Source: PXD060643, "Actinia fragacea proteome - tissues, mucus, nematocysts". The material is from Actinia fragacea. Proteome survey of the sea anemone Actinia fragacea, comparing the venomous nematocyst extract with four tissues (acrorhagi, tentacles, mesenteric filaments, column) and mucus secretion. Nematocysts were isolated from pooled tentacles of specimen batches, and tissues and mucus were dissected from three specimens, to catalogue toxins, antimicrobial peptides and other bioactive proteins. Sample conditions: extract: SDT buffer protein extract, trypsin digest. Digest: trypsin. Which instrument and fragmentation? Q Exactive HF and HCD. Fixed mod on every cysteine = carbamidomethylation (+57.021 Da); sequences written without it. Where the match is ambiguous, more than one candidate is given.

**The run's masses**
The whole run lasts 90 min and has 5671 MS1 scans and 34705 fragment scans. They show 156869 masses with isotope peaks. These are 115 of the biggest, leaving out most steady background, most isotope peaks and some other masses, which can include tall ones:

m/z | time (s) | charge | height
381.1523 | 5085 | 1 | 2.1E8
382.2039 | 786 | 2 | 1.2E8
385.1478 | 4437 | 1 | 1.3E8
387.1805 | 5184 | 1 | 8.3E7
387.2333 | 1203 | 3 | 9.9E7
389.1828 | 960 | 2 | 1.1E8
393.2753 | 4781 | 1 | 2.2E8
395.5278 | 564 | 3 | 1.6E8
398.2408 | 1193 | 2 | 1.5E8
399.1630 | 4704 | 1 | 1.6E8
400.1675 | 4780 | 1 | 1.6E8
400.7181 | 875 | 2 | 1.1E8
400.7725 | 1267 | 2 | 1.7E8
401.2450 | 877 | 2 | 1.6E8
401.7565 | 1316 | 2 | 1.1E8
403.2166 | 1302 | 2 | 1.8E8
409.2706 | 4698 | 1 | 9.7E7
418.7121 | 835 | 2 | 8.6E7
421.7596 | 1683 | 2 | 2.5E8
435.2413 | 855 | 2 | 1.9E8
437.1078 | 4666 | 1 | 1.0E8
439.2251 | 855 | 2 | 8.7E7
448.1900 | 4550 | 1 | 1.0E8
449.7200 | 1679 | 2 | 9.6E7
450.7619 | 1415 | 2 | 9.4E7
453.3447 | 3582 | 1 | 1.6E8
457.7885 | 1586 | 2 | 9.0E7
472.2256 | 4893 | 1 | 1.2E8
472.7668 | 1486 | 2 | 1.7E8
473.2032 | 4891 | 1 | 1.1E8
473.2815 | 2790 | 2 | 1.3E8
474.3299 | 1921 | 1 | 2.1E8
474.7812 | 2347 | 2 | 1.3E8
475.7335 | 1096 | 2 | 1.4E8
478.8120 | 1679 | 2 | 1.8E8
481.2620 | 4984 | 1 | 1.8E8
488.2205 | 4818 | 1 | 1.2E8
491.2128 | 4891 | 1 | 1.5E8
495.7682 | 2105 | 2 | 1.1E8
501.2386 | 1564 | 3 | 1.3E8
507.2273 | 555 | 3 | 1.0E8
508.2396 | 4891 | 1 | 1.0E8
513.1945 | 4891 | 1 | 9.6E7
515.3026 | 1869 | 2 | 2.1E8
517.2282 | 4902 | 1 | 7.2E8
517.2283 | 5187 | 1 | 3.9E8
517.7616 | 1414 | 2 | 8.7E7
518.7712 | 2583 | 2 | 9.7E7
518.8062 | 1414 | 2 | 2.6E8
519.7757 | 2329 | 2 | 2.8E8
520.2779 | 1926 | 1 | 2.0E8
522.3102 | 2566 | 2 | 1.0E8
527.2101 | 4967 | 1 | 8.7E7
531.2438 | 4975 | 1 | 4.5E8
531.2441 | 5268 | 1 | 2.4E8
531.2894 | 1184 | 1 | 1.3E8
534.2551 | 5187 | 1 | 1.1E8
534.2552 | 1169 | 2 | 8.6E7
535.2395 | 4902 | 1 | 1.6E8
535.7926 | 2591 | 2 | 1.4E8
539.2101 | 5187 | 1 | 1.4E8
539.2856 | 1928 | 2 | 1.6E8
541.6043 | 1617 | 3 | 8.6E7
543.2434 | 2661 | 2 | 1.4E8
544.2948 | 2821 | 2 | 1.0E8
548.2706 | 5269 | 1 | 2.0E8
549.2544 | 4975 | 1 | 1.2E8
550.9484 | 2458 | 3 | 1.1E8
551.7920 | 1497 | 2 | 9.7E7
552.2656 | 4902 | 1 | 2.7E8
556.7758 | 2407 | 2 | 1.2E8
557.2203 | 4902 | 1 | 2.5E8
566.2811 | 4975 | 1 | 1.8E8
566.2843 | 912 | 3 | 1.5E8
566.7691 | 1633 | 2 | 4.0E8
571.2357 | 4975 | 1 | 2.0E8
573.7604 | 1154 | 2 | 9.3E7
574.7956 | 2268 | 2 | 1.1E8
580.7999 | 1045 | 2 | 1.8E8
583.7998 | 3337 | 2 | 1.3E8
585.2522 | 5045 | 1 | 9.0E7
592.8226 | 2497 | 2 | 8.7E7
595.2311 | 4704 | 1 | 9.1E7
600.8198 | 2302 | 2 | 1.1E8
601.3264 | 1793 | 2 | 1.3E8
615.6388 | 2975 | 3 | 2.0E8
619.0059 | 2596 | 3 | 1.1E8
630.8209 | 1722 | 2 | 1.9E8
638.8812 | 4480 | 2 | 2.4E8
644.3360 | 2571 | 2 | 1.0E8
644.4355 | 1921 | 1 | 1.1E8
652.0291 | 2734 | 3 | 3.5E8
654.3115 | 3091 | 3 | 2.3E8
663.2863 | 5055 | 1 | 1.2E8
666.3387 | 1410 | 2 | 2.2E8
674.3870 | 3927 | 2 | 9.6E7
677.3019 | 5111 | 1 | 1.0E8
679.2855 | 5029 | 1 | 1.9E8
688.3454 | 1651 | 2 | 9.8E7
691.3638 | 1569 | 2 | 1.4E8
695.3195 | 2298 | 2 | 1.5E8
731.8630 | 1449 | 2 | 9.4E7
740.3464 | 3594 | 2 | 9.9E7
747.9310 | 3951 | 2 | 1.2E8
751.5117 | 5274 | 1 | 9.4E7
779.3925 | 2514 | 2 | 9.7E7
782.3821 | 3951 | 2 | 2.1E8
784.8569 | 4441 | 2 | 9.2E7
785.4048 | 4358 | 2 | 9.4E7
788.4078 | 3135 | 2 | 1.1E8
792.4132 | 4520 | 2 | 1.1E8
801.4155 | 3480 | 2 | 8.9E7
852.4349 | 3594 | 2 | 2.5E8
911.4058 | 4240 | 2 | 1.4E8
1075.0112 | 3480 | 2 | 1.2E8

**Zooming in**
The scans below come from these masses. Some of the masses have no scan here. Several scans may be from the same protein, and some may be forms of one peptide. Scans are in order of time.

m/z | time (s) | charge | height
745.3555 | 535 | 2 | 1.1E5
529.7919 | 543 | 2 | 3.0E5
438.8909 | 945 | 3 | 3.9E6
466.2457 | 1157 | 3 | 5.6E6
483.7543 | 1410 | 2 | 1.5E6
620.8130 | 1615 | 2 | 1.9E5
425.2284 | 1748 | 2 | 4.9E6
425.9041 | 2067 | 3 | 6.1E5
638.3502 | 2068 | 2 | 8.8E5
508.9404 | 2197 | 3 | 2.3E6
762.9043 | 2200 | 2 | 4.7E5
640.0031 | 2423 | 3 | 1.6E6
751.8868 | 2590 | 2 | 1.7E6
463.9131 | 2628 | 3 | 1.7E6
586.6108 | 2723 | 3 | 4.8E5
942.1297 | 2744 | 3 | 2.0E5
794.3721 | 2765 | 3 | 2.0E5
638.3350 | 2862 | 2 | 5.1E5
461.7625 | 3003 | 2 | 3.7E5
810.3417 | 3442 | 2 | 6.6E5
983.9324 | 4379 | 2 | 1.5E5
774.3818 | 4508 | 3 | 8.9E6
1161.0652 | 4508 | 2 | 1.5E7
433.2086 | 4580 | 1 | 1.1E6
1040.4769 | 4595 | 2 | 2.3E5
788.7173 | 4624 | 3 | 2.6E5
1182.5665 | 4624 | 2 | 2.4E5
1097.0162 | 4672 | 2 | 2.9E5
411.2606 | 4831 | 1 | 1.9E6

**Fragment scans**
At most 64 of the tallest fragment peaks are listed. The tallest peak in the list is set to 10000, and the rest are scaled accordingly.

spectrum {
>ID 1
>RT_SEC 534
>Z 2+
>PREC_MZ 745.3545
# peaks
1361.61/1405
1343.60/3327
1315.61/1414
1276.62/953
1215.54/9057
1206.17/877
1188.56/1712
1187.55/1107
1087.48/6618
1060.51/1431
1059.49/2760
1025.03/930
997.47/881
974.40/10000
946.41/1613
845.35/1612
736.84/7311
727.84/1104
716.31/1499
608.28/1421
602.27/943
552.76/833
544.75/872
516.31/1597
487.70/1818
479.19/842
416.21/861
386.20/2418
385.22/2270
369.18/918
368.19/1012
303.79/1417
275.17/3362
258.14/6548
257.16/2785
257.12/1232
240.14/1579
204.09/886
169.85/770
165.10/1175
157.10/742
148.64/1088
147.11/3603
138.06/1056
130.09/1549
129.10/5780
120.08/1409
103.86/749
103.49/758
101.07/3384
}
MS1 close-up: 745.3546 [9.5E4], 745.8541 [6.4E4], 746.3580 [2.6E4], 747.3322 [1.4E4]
Peaks accounted for: 101.07 imm(Q), 129.10 y1-H2O, 130.09 y1-NH3, 147.11 y1, 257.12 internal QQ, 257.16 y2-H2O, 258.14 y2-NH3, 275.17 y2, 385.22 y3-H2O, 386.20 y3-NH3, 416.21 b3, 479.19 b8-NH3^2, 487.70 b8^2, 516.31 y4, 602.27 b5, 608.28 b10^2, 716.31 b6, 736.84 p-NH3^2, 845.35 b7, 946.41 a8, 974.40 b8, 1059.49 a9, 1087.48 b9, 1187.55 a10, 1215.54 b10, 1315.61 a11, 1343.60 b11
Plausible peptides: {"VCRGENEELQQK": 0.90}

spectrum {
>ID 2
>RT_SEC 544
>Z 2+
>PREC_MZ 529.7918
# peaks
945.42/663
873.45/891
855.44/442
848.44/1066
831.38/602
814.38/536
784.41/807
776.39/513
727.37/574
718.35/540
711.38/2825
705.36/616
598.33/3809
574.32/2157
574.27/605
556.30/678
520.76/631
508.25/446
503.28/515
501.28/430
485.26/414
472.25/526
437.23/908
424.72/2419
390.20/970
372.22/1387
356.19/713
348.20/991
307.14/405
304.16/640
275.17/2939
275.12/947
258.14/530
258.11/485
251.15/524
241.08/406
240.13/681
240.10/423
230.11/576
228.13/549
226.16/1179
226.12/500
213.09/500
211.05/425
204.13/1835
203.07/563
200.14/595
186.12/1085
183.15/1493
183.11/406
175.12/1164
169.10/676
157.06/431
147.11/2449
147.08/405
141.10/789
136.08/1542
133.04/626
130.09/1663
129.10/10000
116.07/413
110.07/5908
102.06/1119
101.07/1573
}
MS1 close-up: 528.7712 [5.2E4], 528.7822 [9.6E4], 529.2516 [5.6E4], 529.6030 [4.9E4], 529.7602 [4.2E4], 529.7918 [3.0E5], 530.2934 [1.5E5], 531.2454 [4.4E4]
Peaks accounted for: 110.07 imm(H), 129.10 y1-H2O, 130.09 y1-NH3, 147.11 y1, 183.15 a2, 186.12 y2-H2O, 204.13 y2, 251.15 internal LH, 258.14 y3-NH3, 275.12 internal HH, 275.17 y3, 348.20 b3, 356.19 y7^2, 390.20 y4, 424.72 y8^2, 485.26 b4, 503.28 y5, 556.30 b5, 574.32 y6, 711.38 y7, 784.41 b7, 848.44 y8, 855.44 b8
Plausible peptides: {"PLHHAIDAGK": 0.99}

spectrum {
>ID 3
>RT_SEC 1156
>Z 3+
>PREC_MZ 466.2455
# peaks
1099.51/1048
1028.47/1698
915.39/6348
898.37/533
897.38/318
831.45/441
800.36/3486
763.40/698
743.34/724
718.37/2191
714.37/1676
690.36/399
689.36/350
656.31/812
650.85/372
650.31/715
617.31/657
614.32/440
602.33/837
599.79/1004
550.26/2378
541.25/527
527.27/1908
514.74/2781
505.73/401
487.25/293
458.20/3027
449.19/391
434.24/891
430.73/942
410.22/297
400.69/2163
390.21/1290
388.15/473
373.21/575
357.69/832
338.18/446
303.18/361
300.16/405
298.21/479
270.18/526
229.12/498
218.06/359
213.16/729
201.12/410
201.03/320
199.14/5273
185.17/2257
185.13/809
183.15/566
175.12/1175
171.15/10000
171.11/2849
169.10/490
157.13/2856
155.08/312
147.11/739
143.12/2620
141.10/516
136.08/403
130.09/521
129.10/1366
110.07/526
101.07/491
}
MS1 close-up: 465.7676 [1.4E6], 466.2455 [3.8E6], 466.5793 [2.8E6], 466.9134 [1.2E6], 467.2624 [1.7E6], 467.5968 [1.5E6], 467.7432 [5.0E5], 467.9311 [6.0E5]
Peaks accounted for: 101.07 imm(Q), 110.07 imm(H), 143.12 internal VA-CO, 157.13 internal AI-CO, 171.11 internal VA, 171.15 a2, 175.12 y1, 185.13 internal AI, 199.14 b2, 201.12 internal ID-CO, 229.12 internal ID, 270.18 internal VVA, 298.21 b3, 300.16 internal AID, 303.18 y2, 390.21 y3, 400.69 y7^2, 449.19 y8-H2O^2, 458.20 y8^2, 505.73 y9-H2O^2, 514.74 y9^2, 527.27 y4, 541.25 y10-H2O^2, 550.26 y10^2, 599.79 y11^2, 656.31 y5, 743.34 y6, 800.36 y7, 897.38 y8-H2O, 898.37 y8-NH3, 915.39 y8, 1028.47 y9, 1099.51 y10
Plausible peptides: {"VVVAIDGSEHSQR": 0.99}

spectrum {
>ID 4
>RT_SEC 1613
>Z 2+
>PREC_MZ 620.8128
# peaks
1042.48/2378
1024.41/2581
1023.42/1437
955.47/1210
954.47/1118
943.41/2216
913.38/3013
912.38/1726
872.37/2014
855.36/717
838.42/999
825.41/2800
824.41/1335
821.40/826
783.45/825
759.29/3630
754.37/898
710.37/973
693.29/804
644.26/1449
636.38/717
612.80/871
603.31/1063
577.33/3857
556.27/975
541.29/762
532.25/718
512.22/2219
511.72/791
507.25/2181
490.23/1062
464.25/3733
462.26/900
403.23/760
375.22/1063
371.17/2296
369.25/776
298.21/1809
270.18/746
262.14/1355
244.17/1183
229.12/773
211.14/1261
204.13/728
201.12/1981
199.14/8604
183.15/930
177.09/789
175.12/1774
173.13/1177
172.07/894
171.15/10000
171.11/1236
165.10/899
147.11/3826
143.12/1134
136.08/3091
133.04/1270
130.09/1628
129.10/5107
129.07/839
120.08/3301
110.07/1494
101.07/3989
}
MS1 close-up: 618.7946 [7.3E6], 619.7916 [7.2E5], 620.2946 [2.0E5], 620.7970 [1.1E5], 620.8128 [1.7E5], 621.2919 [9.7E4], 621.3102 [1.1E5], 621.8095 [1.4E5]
Compared with scan 3, this peptide measures about 156.10 Da lighter. Recurring here: scan 3's b2 and b3. Moved by the same mass: that scan's y4 to 371.17 (y3 here), y7 to 644.26 (y6 here), y8 to 759.29 (y7 here), y9 to 872.37 (y8 here), y10 to 943.41 (y9 here).
Peaks accounted for: 101.07 imm(Q), 110.07 imm(H), 129.07 y1-H2O, 171.15 a2, 199.14 b2, 270.18 internal VVA, 298.21 b3, 369.25 b4, 371.17 y3, 644.26 y6, 759.29 y7, 872.37 y8, 943.41 y9, 1042.48 y10
Plausible peptides: {"VVVAIDGSEHSQ": 0.99}

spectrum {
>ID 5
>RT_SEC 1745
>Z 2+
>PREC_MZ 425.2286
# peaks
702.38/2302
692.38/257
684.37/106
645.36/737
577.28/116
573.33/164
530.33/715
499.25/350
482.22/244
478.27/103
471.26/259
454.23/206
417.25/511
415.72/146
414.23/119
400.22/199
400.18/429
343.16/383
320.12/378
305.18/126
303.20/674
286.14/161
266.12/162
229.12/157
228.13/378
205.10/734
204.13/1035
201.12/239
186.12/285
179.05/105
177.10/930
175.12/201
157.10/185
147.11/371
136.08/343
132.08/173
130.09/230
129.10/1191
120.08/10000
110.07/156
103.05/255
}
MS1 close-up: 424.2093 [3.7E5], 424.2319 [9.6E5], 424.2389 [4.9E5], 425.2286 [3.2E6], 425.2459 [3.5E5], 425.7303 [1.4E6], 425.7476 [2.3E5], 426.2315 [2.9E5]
Peaks accounted for: 120.08 imm(F), 129.10 y1-H2O, 130.09 y1-NH3, 147.11 y1, 157.10 internal VG, 177.10 a2, 186.12 y2-H2O, 201.12 internal DL-CO, 204.13 y2, 205.10 b2, 228.13 internal LN, 229.12 internal DL, 286.14 internal GDL, 303.20 y3, 320.12 b3, 343.16 internal DLN, 400.18 internal GDLN, 400.22 y4-NH3, 417.25 y4, 530.33 y5, 645.36 y6, 684.37 y7-H2O, 702.38 y7
Plausible peptides: {"FGDLNVGK": 0.99}

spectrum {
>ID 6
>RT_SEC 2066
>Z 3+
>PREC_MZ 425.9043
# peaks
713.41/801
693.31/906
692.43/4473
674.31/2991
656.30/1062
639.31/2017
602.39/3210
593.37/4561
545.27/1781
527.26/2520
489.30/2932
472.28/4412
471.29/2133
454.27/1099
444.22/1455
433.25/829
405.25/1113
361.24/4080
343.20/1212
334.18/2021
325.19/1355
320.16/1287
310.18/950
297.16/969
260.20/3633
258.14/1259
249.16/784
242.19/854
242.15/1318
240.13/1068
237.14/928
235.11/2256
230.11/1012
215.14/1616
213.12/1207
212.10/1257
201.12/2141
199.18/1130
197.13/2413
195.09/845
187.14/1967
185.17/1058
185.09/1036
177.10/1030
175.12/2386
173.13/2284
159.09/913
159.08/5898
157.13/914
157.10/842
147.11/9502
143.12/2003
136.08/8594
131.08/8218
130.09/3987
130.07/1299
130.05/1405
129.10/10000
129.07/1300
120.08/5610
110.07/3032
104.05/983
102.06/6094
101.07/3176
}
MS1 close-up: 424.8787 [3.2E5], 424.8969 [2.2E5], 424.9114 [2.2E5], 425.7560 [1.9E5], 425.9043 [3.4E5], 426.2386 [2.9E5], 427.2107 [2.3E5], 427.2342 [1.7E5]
Peaks accounted for: 101.07 imm(Q), 102.06 imm(E), 129.10 y1-H2O, 130.09 y1-NH3, 147.11 y1, 159.09 imm(W), 242.19 y2-H2O, 260.20 y2, 325.19 internal LQT-H2O, 343.20 internal LQT, 361.24 y3, 444.22 b3, 471.29 y4-H2O, 472.28 y4-NH3, 489.30 y4, 527.26 b4-H2O, 545.27 b4, 602.39 y5, 656.30 b5-H2O, 674.31 b5, 713.41 y6-H2O
Plausible peptides: {"KWETELQTLK": 0.98}

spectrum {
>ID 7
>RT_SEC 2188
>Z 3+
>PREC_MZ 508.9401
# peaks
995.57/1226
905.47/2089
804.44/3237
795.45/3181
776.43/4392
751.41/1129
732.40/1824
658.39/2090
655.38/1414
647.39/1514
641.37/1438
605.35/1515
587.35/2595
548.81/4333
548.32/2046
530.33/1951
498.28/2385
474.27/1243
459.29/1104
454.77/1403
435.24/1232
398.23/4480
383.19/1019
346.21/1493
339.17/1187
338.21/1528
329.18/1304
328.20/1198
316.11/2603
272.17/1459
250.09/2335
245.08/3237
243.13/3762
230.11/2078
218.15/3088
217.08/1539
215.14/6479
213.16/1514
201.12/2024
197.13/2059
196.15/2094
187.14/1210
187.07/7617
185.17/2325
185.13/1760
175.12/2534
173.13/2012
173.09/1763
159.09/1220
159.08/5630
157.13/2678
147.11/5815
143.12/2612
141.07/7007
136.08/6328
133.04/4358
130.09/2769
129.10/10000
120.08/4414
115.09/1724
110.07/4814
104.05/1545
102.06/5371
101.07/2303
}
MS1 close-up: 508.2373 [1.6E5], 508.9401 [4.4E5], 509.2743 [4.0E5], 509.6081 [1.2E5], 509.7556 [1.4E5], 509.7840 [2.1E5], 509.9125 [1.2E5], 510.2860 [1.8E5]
Peaks accounted for: 101.07 imm(Q), 102.06 imm(E), 110.07 imm(H), 129.10 y1-H2O, 130.09 y1-NH3, 147.11 y1, 159.08 a2, 187.07 b2, 201.12 y2-NH3, 218.15 y2, 316.11 b3, 328.20 y3-H2O, 329.18 y3-NH3, 346.21 y3, 398.23 y7^2, 454.77 y8^2, 459.29 y4, 498.28 y9^2, 530.33 y5, 548.81 y10^2, 605.35 y11^2, 641.37 y6-NH3, 658.39 y6, 795.45 y7, 995.57 y9
Plausible peptides: {"ADELTSLHQAIQAK": 0.99}

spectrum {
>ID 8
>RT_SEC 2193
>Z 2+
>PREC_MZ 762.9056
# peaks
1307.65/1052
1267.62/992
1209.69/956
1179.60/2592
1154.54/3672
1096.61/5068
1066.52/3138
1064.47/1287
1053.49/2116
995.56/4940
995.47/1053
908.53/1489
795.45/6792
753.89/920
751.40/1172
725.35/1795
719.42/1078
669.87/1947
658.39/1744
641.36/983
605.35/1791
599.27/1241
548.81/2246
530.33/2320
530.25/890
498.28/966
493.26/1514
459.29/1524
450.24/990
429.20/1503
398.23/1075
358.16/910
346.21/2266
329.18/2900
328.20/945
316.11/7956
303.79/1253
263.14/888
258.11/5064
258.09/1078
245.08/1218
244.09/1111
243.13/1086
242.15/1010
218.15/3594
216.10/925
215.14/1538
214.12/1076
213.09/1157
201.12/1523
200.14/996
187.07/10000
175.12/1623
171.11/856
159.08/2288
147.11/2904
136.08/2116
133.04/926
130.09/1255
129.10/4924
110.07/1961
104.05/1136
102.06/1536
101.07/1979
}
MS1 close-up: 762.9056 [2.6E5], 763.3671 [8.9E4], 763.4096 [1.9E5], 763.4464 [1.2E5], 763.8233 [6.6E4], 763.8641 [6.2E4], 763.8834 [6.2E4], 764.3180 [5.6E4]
The same neutral mass as scan 7, at another charge and at about the same time. Recurring here: that scan's y5, y6, y7, y7^2, y9, y9^2, y10^2 and y11^2.
Peaks accounted for: 101.07 imm(Q), 102.06 imm(E), 110.07 imm(H), 129.10 y1-H2O, 130.09 y1-NH3, 147.11 y1, 159.08 a2, 187.07 b2, 200.14 y2-H2O, 201.12 y2-NH3, 215.14 internal LT, 218.15 y2, 242.15 internal IQ, 243.13 internal EL, 245.08 internal DE, 316.11 b3, 328.20 y3-H2O, 329.18 y3-NH3, 346.21 y3, 358.16 internal DEL, 398.23 y7^2, 429.20 b4, 450.24 internal LHQA, 459.29 y4, 498.28 y9^2, 530.25 b5, 530.33 y5, 548.81 y10^2, 599.27 b6-H2O, 605.35 y11^2, 641.36 y6-NH3, 658.39 y6, 669.87 y12^2, 753.89 p-H2O^2, 795.45 y7, 908.53 y8, 995.47 b9, 995.56 y9, 1066.52 b10, 1096.61 y10, 1179.60 b11, 1209.69 y11, 1307.65 b12
Plausible peptides: {"ADELTSLHQAIQAK": 0.99}

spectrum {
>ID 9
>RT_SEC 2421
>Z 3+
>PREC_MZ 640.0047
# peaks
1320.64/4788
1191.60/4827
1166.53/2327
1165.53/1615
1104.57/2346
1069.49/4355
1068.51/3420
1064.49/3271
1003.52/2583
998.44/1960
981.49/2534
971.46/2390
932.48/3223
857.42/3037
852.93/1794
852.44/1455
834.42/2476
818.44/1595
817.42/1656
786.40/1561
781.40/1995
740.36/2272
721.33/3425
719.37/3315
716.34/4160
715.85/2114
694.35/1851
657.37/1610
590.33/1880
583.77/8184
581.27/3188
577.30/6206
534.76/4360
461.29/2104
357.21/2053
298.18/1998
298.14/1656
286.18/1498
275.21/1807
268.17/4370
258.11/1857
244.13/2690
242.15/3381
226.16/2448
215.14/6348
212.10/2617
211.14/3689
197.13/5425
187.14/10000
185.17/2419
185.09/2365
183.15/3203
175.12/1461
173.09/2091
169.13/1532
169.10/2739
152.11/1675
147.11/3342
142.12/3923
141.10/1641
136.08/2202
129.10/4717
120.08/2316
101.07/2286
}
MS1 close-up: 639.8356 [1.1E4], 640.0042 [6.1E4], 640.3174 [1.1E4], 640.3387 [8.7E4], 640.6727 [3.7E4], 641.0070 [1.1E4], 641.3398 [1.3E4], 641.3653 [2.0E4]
Peaks accounted for: 101.07 imm(Q), 129.10 y1-H2O, 147.11 y1, 187.14 a2, 197.13 b2-H2O, 215.14 b2, 244.13 internal TAA, 268.17 b3-H2O, 275.21 y2, 286.18 b3, 357.21 b4, 461.29 y3, 590.33 y4, 715.85 y12-H2O^2, 716.34 y12-NH3^2, 719.37 y5, 781.40 y13^2, 818.44 y6, 852.44 y15^2, 852.93 y15^2 M+1, 932.48 y7, 1003.52 y8, 1104.57 y9, 1191.60 y10, 1320.64 y11
Plausible peptides: {"LTAALQESTANVEEWKK": 0.99}

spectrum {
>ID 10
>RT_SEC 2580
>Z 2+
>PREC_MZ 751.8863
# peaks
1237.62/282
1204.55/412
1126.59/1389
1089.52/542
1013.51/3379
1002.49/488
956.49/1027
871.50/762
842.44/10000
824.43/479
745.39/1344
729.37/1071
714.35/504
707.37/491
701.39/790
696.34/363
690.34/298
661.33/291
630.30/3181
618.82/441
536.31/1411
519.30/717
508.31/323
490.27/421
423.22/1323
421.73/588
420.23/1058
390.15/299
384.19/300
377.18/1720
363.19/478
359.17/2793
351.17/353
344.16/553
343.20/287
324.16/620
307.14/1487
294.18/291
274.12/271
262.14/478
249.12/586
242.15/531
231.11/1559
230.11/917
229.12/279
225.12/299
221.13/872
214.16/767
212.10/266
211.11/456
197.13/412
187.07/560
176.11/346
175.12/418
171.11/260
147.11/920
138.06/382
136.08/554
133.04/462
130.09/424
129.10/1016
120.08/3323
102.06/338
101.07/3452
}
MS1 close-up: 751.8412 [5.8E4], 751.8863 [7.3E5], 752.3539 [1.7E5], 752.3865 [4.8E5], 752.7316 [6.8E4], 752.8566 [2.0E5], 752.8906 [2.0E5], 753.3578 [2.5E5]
Peaks accounted for: 101.07 imm(Q), 102.06 imm(E), 120.08 imm(F), 129.10 y1-H2O, 130.09 y1-NH3, 133.04 imm(C(cam)), 147.11 y1, 171.11 internal IG, 211.11 internal EV-H2O, 212.10 internal NP, 214.16 internal QI-CO, 221.13 a2, 229.12 internal EV, 230.11 internal TQ, 231.11 b2-H2O, 242.15 internal QI, 249.12 b2, 274.12 internal IC, 307.14 y2, 324.16 internal PPE, 343.20 internal TQI, 359.17 b3-H2O, 377.18 b3, 420.23 y3, 421.73 y7^2, 423.22 internal PPEV, 490.27 b4, 519.30 y4, 536.31 internal PPEVI, 618.82 y11-H2O^2, 661.33 b6, 696.34 internal PPEVIC, 745.39 y6, 824.43 y7-H2O, 842.44 y7, 956.49 y8, 1013.51 y9, 1126.59 y10, 1237.62 y11-NH3
Plausible peptides: {"FTQIGNPPEVICK": 0.99}

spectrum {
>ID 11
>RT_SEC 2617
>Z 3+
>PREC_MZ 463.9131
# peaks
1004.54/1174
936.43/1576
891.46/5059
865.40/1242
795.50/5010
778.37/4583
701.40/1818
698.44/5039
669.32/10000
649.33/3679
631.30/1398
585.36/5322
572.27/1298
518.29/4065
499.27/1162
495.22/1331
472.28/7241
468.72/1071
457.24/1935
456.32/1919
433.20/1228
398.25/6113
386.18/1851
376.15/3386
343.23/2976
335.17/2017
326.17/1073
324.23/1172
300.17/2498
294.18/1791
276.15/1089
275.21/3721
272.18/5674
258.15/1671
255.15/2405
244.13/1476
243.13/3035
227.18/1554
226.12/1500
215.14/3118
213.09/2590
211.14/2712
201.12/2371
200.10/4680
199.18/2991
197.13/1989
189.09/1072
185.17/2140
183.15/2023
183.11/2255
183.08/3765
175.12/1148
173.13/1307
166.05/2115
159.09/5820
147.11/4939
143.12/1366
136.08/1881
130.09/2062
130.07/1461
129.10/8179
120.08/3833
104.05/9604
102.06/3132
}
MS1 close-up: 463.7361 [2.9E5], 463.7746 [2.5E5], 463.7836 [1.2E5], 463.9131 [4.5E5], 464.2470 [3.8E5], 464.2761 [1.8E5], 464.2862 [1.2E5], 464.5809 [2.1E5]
Peaks accounted for: 102.06 imm(E), 104.05 imm(M), 129.10 y1-H2O, 130.09 y1-NH3, 147.11 y1, 159.09 imm(W), 183.08 b2-NH3, 200.10 b2, 275.21 y2, 386.18 b3, 499.27 b4, 518.29 y5, 649.33 y6, 778.37 y7, 891.46 y8, 1004.54 y9
Plausible peptides: {"AQWLLEMGADKK": 0.99}

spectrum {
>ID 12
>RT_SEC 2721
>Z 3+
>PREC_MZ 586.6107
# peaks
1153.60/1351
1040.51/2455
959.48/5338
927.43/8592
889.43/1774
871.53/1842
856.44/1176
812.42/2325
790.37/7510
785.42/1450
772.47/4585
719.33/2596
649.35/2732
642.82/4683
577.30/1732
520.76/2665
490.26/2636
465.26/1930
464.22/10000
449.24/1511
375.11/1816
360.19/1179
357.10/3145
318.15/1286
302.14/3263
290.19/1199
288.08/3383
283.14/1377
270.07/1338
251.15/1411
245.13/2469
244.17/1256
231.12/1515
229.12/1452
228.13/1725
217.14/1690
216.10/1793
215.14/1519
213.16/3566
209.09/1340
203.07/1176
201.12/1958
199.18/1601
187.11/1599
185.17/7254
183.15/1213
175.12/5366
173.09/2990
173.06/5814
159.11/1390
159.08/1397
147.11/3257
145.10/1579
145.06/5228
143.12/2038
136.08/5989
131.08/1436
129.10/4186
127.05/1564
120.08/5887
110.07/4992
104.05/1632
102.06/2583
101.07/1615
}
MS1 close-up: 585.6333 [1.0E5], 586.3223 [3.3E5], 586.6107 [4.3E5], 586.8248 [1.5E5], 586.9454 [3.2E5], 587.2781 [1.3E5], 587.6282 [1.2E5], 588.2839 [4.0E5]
Peaks accounted for: 104.05 imm(M), 110.07 imm(H), 145.06 a2, 159.11 internal SV-CO, 173.06 b2, 175.12 y1, 187.11 internal SV, 201.12 internal IS, 203.07 internal DS, 217.14 internal ML-CO, 229.12 internal DI, 231.12 internal VM, 245.13 internal ML, 251.15 internal IH, 270.07 b3-H2O, 288.08 b3, 302.14 internal DSV, 318.15 internal SVM, 357.10 b4-H2O, 375.11 b4, 464.22 y8^2, 490.26 y4, 520.76 y9^2, 577.30 y10^2, 642.82 y11^2, 719.33 y6, 790.37 y7, 927.43 y8, 1040.51 y9, 1153.60 y10
Plausible peptides: {"DGDSVMLIHANDISDR": 0.99}

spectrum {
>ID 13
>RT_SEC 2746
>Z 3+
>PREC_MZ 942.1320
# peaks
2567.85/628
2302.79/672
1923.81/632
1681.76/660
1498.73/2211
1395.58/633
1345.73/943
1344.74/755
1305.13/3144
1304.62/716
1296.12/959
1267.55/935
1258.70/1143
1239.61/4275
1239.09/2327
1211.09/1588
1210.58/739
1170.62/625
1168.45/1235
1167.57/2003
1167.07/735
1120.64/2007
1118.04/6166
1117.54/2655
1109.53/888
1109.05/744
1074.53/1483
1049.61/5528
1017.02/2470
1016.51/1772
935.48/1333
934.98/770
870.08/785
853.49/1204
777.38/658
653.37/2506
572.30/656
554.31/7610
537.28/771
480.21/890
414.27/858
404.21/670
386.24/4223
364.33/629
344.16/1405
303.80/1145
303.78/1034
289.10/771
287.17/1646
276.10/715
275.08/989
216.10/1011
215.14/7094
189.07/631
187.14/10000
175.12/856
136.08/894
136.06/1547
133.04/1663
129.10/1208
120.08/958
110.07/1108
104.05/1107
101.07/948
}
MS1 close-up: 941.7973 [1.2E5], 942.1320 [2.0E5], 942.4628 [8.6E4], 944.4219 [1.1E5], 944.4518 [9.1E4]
Peaks accounted for: 101.07 imm(Q), 104.05 imm(M), 110.07 imm(H), 133.04 imm(C(cam)), 136.08 imm(Y), 175.12 y1, 187.14 a2, 189.07 internal MG, 215.14 b2, 276.10 internal MGS, 537.28 y5-NH3, 554.31 y5, 653.37 y6, 853.49 y8, 870.08 y24^3, 934.98 y17^2, 935.48 y17^2 M+1, 1016.51 y18^2, 1049.61 y10, 1109.05 y20-NH3^2, 1117.54 y20^2, 1118.04 y20^2 M+1, 1120.64 y11, 1167.07 y21^2, 1167.57 y21^2 M+1, 1210.58 y22^2, 1211.09 y22^2 M+1, 1239.09 y23^2, 1296.12 y24-NH3^2, 1304.62 y24^2, 1305.13 y24^2 M+1, 1344.74 y13
Plausible peptides: {"TLMGSVSDYCVQHSHAPVTVVPPANR via the M+2 peak": 0.98}

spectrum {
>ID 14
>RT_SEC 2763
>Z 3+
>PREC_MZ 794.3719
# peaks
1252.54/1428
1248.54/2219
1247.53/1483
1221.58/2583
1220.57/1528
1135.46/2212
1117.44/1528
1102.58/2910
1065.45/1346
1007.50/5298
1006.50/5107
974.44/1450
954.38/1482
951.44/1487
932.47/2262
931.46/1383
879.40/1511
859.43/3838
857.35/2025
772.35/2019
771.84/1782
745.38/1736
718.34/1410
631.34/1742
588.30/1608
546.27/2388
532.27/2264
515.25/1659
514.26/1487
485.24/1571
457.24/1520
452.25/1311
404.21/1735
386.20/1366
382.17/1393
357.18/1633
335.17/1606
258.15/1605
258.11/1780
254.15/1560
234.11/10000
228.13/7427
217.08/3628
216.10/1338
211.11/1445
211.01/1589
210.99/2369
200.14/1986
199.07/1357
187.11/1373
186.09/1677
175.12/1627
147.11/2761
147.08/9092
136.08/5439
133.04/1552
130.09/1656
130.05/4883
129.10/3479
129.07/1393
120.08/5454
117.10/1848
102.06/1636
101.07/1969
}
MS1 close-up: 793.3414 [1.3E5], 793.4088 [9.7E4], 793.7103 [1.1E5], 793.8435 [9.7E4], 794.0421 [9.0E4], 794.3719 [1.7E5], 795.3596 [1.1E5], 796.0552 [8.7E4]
Peaks accounted for: 101.07 imm(Q), 102.06 imm(E), 120.08 imm(F), 129.10 y1-H2O, 130.09 y1-NH3, 147.11 y1, 200.14 a2, 211.11 b2-NH3, 228.13 b2, 258.15 y2-H2O, 357.18 b3, 386.20 y3-H2O, 404.21 y3, 485.24 internal VQQE, 514.26 y4-H2O, 515.25 y4-NH3, 532.27 y4, 631.34 y5, 745.38 y6, 859.43 y7, 974.44 b9, 1006.50 y8, 1007.50 y8 M+1, 1220.57 y10, 1221.58 y10 M+1
Plausible peptides: {"VQESESSNLN(+0.98)ADVFNNVQQEK via the M+1 peak": 0.65, "VQESESSNLNADVFNNVQQEK via the M+2 peak": 0.15, "VQESESSN(+0.98)LNADVFNNVQQEK via the M+1 peak": 0.10}

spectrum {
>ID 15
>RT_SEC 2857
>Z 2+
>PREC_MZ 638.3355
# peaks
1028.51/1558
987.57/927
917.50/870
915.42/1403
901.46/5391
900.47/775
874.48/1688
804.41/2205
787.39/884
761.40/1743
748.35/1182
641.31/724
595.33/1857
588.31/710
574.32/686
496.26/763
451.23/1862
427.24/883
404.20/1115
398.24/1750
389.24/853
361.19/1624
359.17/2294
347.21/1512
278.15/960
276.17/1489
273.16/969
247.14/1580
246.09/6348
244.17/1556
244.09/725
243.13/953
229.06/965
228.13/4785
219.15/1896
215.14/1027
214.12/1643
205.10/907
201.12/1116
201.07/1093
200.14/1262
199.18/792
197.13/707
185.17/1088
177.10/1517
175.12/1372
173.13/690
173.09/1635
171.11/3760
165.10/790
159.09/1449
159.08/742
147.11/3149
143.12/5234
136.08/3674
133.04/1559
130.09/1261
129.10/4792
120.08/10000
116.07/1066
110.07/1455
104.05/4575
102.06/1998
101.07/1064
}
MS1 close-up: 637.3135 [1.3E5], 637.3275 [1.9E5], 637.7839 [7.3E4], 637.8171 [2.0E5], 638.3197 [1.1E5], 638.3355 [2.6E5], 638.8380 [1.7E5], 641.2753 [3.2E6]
Peaks accounted for: 102.06 imm(E), 120.08 imm(F), 129.10 y1-H2O, 130.09 y1-NH3, 143.12 a2, 147.11 y1, 171.11 b2, 200.14 a3, 228.13 b3, 451.23 y8^2, 574.32 y5, 641.31 internal PTEAEL, 787.39 y7-NH3, 804.41 y7, 901.46 y8
Plausible peptides: {"GLGFPTEAELNK": 0.99}

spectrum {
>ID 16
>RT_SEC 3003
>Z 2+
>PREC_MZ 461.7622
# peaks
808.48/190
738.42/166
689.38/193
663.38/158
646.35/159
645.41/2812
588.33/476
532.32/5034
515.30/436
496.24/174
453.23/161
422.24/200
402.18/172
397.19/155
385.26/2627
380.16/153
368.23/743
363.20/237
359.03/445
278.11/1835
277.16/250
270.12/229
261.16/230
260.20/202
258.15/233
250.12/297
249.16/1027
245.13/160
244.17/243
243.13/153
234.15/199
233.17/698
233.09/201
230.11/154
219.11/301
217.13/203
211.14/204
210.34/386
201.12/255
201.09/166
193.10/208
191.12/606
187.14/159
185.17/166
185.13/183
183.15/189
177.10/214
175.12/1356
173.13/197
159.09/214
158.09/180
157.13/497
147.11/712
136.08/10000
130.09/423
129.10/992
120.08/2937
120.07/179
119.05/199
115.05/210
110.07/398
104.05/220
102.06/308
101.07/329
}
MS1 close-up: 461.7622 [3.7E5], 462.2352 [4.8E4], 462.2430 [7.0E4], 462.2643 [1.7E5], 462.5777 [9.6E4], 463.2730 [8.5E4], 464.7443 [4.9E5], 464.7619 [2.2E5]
Peaks accounted for: none made
Plausible peptides: unidentified

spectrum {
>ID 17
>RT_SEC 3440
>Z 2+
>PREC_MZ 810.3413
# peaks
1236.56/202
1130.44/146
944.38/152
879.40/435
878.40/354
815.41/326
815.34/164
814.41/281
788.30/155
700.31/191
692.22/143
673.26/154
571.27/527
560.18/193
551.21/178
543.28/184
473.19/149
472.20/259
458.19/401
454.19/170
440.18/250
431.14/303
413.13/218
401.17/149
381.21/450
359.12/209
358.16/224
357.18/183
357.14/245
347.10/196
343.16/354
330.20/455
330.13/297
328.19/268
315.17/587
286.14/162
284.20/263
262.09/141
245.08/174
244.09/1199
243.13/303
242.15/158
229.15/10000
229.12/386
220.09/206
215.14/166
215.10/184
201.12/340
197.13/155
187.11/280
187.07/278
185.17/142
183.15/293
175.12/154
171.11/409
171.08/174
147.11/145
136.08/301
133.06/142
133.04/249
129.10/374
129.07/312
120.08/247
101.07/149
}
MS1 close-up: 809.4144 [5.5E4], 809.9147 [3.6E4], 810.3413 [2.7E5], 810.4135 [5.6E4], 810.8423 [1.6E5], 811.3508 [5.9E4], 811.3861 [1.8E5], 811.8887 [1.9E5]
Peaks accounted for: 101.07 a2, 129.07 b2, 133.04 imm(C(cam)), 187.07 internal AD, 187.11 internal DV-CO, 201.12 internal DL-CO, 215.10 internal DV, 215.14 internal LE-CO, 229.12 internal DL, 229.15 y2, 243.13 internal LE, 244.09 b3, 245.08 internal ED, 262.09 internal CT, 286.14 internal ADV, 315.17 a4, 328.19 internal VDL, 330.13 internal DVD, 330.20 y3, 343.16 b4, 347.10 internal GEC, 358.16 internal DLE, 401.17 internal ADVD, 431.14 internal EDEG, 440.18 b5-H2O, 458.19 b5, 473.19 internal DLED, 543.28 a6, 571.27 b6, 700.31 b7, 815.34 b8, 944.38 b9, 1130.44 b11
Plausible peptides: {"GADVDLEDEGECTPL": 0.99}

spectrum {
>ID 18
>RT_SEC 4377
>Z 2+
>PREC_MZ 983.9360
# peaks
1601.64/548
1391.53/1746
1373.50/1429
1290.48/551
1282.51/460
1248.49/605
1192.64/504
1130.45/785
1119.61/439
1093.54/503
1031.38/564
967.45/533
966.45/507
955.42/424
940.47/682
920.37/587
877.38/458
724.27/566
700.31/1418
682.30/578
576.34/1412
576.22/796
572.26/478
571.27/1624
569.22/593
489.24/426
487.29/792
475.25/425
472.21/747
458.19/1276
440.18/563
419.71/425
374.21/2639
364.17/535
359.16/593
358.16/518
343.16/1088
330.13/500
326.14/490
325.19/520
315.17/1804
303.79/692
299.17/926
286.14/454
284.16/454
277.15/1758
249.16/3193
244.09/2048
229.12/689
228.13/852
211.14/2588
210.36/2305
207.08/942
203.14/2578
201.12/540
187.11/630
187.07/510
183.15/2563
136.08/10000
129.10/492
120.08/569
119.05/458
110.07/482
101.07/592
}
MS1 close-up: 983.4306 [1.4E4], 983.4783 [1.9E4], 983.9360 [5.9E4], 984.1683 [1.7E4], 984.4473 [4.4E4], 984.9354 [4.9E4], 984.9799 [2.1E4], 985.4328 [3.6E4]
Relative to scan 17, this peptide measures about 347.19 Da heavier. Shared peaks include that scan's b3, b4, b5, b6, b7 and b11. Shifted by that mass: that scan's y2 to 576.34 (y5 here).
Peaks accounted for: 101.07 a2, 136.08 imm(Y), 183.15 internal PL-CO, 187.07 internal AD, 201.12 internal DL-CO, 203.14 y2, 211.14 internal PL, 229.12 internal DL, 244.09 b3, 249.16 internal LY-CO, 277.15 internal LY, 286.14 internal ADV, 315.17 a4, 330.13 internal DVD, 343.16 b4, 358.16 internal DLE, 374.21 internal PLY, 440.18 b5-H2O, 458.19 b5, 475.25 internal TPLY, 487.29 internal PLYI, 571.27 b6, 576.34 y5, 682.30 b7-H2O, 700.31 b7, 966.45 y8, 967.45 y8 M+1, 1130.45 b11, 1290.48 b12, 1373.50 b13-H2O, 1391.53 b13, 1601.64 b15
Plausible peptides: {"GADVDLEDEGECTPLYIA": 0.99}

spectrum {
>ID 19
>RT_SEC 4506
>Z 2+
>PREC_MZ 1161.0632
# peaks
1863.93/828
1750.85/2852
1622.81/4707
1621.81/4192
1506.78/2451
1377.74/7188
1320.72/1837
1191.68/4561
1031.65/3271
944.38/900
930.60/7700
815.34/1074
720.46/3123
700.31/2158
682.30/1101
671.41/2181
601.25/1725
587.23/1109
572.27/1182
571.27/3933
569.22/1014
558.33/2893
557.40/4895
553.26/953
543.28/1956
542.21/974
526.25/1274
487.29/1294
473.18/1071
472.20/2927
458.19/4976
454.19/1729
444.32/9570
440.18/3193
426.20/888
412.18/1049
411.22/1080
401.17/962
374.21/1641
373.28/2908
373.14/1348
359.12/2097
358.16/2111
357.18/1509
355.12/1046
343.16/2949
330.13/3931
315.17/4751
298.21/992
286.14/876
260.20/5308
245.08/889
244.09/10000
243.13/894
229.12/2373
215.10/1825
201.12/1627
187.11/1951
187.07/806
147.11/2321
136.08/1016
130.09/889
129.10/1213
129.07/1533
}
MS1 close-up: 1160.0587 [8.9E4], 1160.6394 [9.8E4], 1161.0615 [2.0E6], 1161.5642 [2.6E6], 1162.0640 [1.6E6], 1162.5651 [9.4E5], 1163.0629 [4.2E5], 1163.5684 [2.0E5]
Compared with scan 18, this peptide measures about 354.25 Da heavier. The peaks in common include scan 18's b3, b4, b5, b6 and b7. Shifted by that mass: that scan's y2 to 557.40 (y5 here), y5 to 930.60 (y8 here), y8 to 1320.72 (y11 here).
Peaks accounted for: 129.07 b2, 129.10 y1-H2O, 130.09 y1-NH3, 136.08 imm(Y), 147.11 y1, 187.07 internal AD, 187.11 internal DV-CO, 201.12 internal DL-CO, 215.10 internal DV, 229.12 internal DL, 243.13 internal LE, 244.09 b3, 245.08 internal ED, 260.20 y2, 286.14 internal ADV, 298.21 internal IAI, 315.17 a4, 330.13 internal DVD, 343.16 b4, 358.16 internal DLE, 373.28 y3, 374.21 internal PLY, 401.17 internal ADVD, 440.18 b5-H2O, 444.32 y4, 458.19 b5, 487.29 internal PLYI, 543.28 a6, 553.26 b6-H2O, 557.40 y5, 558.33 internal PLYIA, 571.27 b6, 671.41 internal PLYIAI, 682.30 b7-H2O, 700.31 b7, 720.46 y6, 815.34 b8, 930.60 y8, 944.38 b9, 1031.65 y9, 1191.68 y10, 1320.72 y11, 1377.74 y12, 1506.78 y13, 1621.81 y14, 1622.81 y14 M+1, 1750.85 y15, 1863.93 y16
Plausible peptides: {"GADVDLEDEGECTPLYIAILK": 0.99}

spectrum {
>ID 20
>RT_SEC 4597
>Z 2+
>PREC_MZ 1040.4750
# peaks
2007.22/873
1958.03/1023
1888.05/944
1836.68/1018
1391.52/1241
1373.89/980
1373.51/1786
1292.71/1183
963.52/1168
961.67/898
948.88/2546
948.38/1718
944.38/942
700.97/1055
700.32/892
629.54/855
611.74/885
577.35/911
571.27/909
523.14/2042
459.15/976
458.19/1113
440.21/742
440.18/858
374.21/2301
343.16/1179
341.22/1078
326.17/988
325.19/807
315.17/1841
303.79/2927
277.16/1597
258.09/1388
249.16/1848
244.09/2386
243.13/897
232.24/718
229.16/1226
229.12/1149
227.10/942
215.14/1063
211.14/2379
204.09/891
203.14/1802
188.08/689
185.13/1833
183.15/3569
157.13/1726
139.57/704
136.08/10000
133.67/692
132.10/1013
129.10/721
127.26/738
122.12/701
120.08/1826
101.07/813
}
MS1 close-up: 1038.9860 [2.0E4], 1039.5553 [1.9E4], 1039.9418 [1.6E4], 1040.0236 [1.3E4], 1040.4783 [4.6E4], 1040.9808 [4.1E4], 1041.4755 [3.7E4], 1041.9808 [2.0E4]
Compared with scan 18, this peptide measures about 113.08 Da heavier. The peaks in common include scan 18's b3, b4, b5, b6, b7 and b13.
Peaks accounted for: 101.07 a2, 132.10 y1, 136.08 imm(Y), 185.13 y2-H2O, 203.14 y2, 244.09 b3, 315.17 a4, 343.16 b4, 374.21 internal PLY, 440.18 b5-H2O, 458.19 b5, 571.27 b6, 700.32 b7, 944.38 b9, 1373.51 b13-H2O, 1391.52 b13
Plausible peptides: {"GADVDLEDEGECTPLYIAI": 0.99}

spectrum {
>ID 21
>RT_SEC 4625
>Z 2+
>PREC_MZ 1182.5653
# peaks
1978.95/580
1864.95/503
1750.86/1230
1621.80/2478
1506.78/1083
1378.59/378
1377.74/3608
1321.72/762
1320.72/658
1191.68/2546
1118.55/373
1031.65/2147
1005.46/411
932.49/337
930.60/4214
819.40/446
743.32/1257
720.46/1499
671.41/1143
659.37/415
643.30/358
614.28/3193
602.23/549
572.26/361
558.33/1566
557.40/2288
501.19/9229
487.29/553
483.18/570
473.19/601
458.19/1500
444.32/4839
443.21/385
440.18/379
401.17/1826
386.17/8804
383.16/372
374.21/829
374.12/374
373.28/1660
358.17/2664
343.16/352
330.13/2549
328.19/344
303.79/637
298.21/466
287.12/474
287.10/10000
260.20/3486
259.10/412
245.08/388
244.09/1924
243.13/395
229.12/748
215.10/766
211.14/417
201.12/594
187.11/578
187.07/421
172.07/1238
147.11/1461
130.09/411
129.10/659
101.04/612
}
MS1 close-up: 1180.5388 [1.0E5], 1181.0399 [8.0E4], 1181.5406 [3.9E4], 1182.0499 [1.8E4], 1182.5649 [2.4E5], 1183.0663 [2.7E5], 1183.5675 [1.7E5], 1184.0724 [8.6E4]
Compared with scan 19, this peptide measures about 43.00 Da heavier. Shared peaks include that scan's y8, y9, y10, y11, y12, y13, y14 and y15. Shifted by that mass: scan 19's b2 to 172.07, b3 to 287.10, b4 to 386.17, b5 to 501.19, b6 to 614.28.
Peaks accounted for: 101.04 b1, 129.10 y1-H2O, 130.09 y1-NH3, 147.11 y1, 172.07 b2, 187.07 internal AD, 187.11 internal DV-CO, 201.12 internal DL-CO, 211.14 internal PL, 215.10 internal DV, 229.12 internal DL, 243.13 internal LE, 245.08 internal ED, 259.10 a3, 260.20 y2, 287.10 b3, 298.21 internal IAI, 328.19 internal VDL, 330.13 internal DVD, 358.17 a4, 373.28 y3, 374.12 internal EDE, 374.21 internal PLY, 386.17 b4, 401.17 internal ADVD, 443.21 internal DVDL, 444.32 y4, 473.19 internal DLED, 483.18 b5-H2O, 487.29 internal PLYI, 501.19 b5, 557.40 y5, 558.33 internal PLYIA, 614.28 b6, 671.41 internal PLYIAI, 720.46 y6, 743.32 b7, 930.60 y8, 1031.65 y9, 1191.68 y10, 1320.72 y11, 1321.72 y11 M+1, 1377.74 y12, 1506.78 y13, 1621.80 y14, 1750.86 y15, 1978.95 y17
Plausible peptides: {"(+43.01)-GADVDLEDEGECTPLYIAILK": 0.90}

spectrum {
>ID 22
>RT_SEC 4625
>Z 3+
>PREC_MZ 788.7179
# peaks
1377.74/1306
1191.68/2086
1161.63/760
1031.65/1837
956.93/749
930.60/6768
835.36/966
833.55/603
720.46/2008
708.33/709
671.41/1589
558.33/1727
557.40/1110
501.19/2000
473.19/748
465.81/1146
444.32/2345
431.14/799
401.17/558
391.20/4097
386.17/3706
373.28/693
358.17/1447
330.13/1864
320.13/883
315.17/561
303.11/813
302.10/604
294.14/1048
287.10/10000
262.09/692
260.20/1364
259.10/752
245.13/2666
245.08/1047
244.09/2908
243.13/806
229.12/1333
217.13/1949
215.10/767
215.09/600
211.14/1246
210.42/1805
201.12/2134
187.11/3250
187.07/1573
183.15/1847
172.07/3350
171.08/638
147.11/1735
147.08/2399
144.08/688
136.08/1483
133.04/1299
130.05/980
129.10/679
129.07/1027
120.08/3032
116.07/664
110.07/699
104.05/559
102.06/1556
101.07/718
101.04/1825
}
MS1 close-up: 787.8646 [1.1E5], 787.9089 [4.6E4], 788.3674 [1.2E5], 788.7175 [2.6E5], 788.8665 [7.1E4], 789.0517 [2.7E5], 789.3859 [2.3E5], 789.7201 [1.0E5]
The same neutral mass as scan 21, at another charge and at about the same time. Recurring here: that scan's y3, y4, y5, y6, y8, y9, y10 and y12.
Peaks accounted for: 101.04 b1, 102.06 imm(E), 129.10 y1-H2O, 133.04 imm(C(cam)), 136.08 imm(Y), 144.08 a2, 147.11 y1, 172.07 b2, 183.15 internal PL-CO, 187.07 internal AD, 187.11 internal DV-CO, 201.12 internal DL-CO, 211.14 internal PL, 215.10 internal DV, 229.12 internal DL, 243.13 internal LE, 245.08 internal ED, 259.10 a3, 260.20 y2, 262.09 internal CT, 287.10 b3, 302.10 internal DEG, 330.13 internal DVD, 358.17 a4, 373.28 y3, 386.17 b4, 401.17 internal ADVD, 431.14 internal EDEG, 444.32 y4, 465.81 y8^2, 473.19 internal DLED, 501.19 b5, 557.40 y5, 558.33 internal PLYIA, 671.41 internal PLYIAI, 720.46 y6, 833.55 y7, 930.60 y8, 1031.65 y9, 1191.68 y10, 1377.74 y12
Plausible peptides: {"(+43.01)-GADVDLEDEGECTPLYIAILK": 0.90}

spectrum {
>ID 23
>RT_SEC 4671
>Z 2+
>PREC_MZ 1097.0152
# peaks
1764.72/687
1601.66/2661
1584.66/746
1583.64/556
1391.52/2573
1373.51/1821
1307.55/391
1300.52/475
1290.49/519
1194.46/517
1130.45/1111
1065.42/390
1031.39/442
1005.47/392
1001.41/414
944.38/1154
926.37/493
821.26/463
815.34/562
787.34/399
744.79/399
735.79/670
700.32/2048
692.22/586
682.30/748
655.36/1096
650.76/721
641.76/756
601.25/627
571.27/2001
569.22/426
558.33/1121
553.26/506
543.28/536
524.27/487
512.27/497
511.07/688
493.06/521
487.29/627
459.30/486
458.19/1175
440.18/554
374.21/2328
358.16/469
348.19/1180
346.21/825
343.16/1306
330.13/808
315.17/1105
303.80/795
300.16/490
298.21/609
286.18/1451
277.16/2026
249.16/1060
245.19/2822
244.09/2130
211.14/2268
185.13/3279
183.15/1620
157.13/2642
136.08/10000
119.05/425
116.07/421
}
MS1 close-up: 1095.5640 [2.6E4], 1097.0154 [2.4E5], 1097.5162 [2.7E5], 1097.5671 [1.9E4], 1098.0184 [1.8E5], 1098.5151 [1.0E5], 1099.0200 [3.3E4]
Relative to scan 20, the neutral mass is about 113.08 Da heavier. Recurring here: that scan's b3, b4, b5, b6, b7, b9 and b13. Shifted by that mass: scan 20's y1 to 245.19 (y2 here).
Peaks accounted for: 136.08 imm(Y), 157.13 internal IA-CO, 183.15 internal PL-CO, 185.13 internal IA, 211.14 internal PL, 244.09 b3, 245.19 y2, 249.16 internal LY-CO, 277.16 internal LY, 298.21 y3-H2O, 315.17 a4, 330.13 internal DVD, 343.16 b4, 348.19 internal YIA, 358.16 internal DLE, 374.21 internal PLY, 440.18 b5-H2O, 458.19 b5, 487.29 internal PLYI, 543.28 a6, 553.26 b6-H2O, 558.33 internal PLYIA, 571.27 b6, 682.30 b7-H2O, 700.32 b7, 815.34 b8, 926.37 b9-H2O, 944.38 b9, 1001.41 b10, 1130.45 b11, 1290.49 b12, 1373.51 b13-H2O, 1391.52 b13, 1583.64 b15-H2O, 1601.66 b15, 1764.72 b16
Plausible peptides: {"GADVDLEDEGECTPLYIAIL": 0.99}

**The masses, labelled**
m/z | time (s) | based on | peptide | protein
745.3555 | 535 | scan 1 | VCRGENEELQQK | Homer protein homolog 2-like isoform X3 (A0A6P8HZK8)
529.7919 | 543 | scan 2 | PLHHAIDAGK | Myotrophin-like (A0A6P8J7P5)
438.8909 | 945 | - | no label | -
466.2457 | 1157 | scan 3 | VVVAIDGSEHSQR | Uncharacterized protein LOC116289179 (A0A6P8H6A1)
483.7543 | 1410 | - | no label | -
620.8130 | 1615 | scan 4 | VVVAIDGSEHSQ | Uncharacterized protein LOC116289179 (A0A6P8H6A1)
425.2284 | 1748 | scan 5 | FGDLNVGK | Uncharacterized protein LOC116286621 (A0A6P8GZW3)
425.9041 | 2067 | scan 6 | KWETELQTLK | Homer protein homolog 2-like isoform X3 (A0A6P8HZK8)
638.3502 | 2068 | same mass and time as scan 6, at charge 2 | KWETELQTLK | Homer protein homolog 2-like isoform X3 (A0A6P8HZK8)
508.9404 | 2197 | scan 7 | ADELTSLHQAIQAK | Homer protein homolog 2-like isoform X3 (A0A6P8HZK8)
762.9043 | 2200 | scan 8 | ADELTSLHQAIQAK | Homer protein homolog 2-like isoform X3 (A0A6P8HZK8)
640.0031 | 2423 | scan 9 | LTAALQESTANVEEWKK | Homer protein homolog 2-like isoform X3 (A0A6P8HZK8)
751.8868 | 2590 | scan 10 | FTQIGNPPEVICK | Uncharacterized protein LOC116289179 (A0A6P8H6A1)
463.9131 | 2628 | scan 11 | AQWLLEMGADKK | Myotrophin-like (A0A6P8J7P5)
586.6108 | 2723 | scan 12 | DGDSVMLIHANDISDR | Uncharacterized protein LOC116289179 (A0A6P8H6A1)
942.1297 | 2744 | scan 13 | TLMGSVSDYCVQHSHAPVTVVPPANR via the M+2 peak | Uncharacterized protein LOC116289179 (A0A6P8H6A1)
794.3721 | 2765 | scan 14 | VQESESSNLN(+0.98)ADVFNNVQQEK via the M+1 peak (uncertain) | Homer protein homolog 2-like isoform X3 (A0A6P8HZK8)
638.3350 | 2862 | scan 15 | GLGFPTEAELNK | Homer protein homolog 2-like isoform X3 (A0A6P8HZK8)
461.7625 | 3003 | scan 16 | no label | -
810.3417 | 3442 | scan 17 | GADVDLEDEGECTPL | Myotrophin-like (A0A6P8J7P5)
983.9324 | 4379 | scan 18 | GADVDLEDEGECTPLYIA | Myotrophin-like (A0A6P8J7P5)
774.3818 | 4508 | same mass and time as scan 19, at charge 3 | GADVDLEDEGECTPLYIAILK | Myotrophin-like (A0A6P8J7P5)
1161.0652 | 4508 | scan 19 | GADVDLEDEGECTPLYIAILK | Myotrophin-like (A0A6P8J7P5)
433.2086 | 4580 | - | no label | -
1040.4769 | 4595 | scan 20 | GADVDLEDEGECTPLYIAI | Myotrophin-like (A0A6P8J7P5)
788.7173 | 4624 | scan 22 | (+43.01)-GADVDLEDEGECTPLYIAILK | Myotrophin-like (A0A6P8J7P5)
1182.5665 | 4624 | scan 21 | (+43.01)-GADVDLEDEGECTPLYIAILK | Myotrophin-like (A0A6P8J7P5)
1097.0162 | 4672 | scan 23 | GADVDLEDEGECTPLYIAIL | Myotrophin-like (A0A6P8J7P5)
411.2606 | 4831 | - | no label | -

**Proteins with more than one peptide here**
- Scans 1, 6, 7, 8, 9, 14 and 15: 6 peptides of Homer protein homolog 2-like isoform X3 (LOC116294609, A0A6P8HZK8, Actinia tenebrosa). These scans cover residues 98-109, 220-229, 235-251, 267-287, 324-335 and 353-366 of its 383 residues.
- Scans 2, 11, 17, 18, 19, 20, 21, 22 and 23: 7 peptides of Myotrophin-like (LOC116307112, A0A6P8J7P5, Actinia tenebrosa). These scans cover residues 37-46, 57-77 and 83-94 of its 117 residues.
- Scans 3, 4, 10, 12 and 13: 5 peptides of Uncharacterized protein LOC116289179 (LOC116289179, A0A6P8H6A1, Actinia tenebrosa). These scans cover residues 12-24, 36-51, 98-110 and 133-158 of its 165 residues.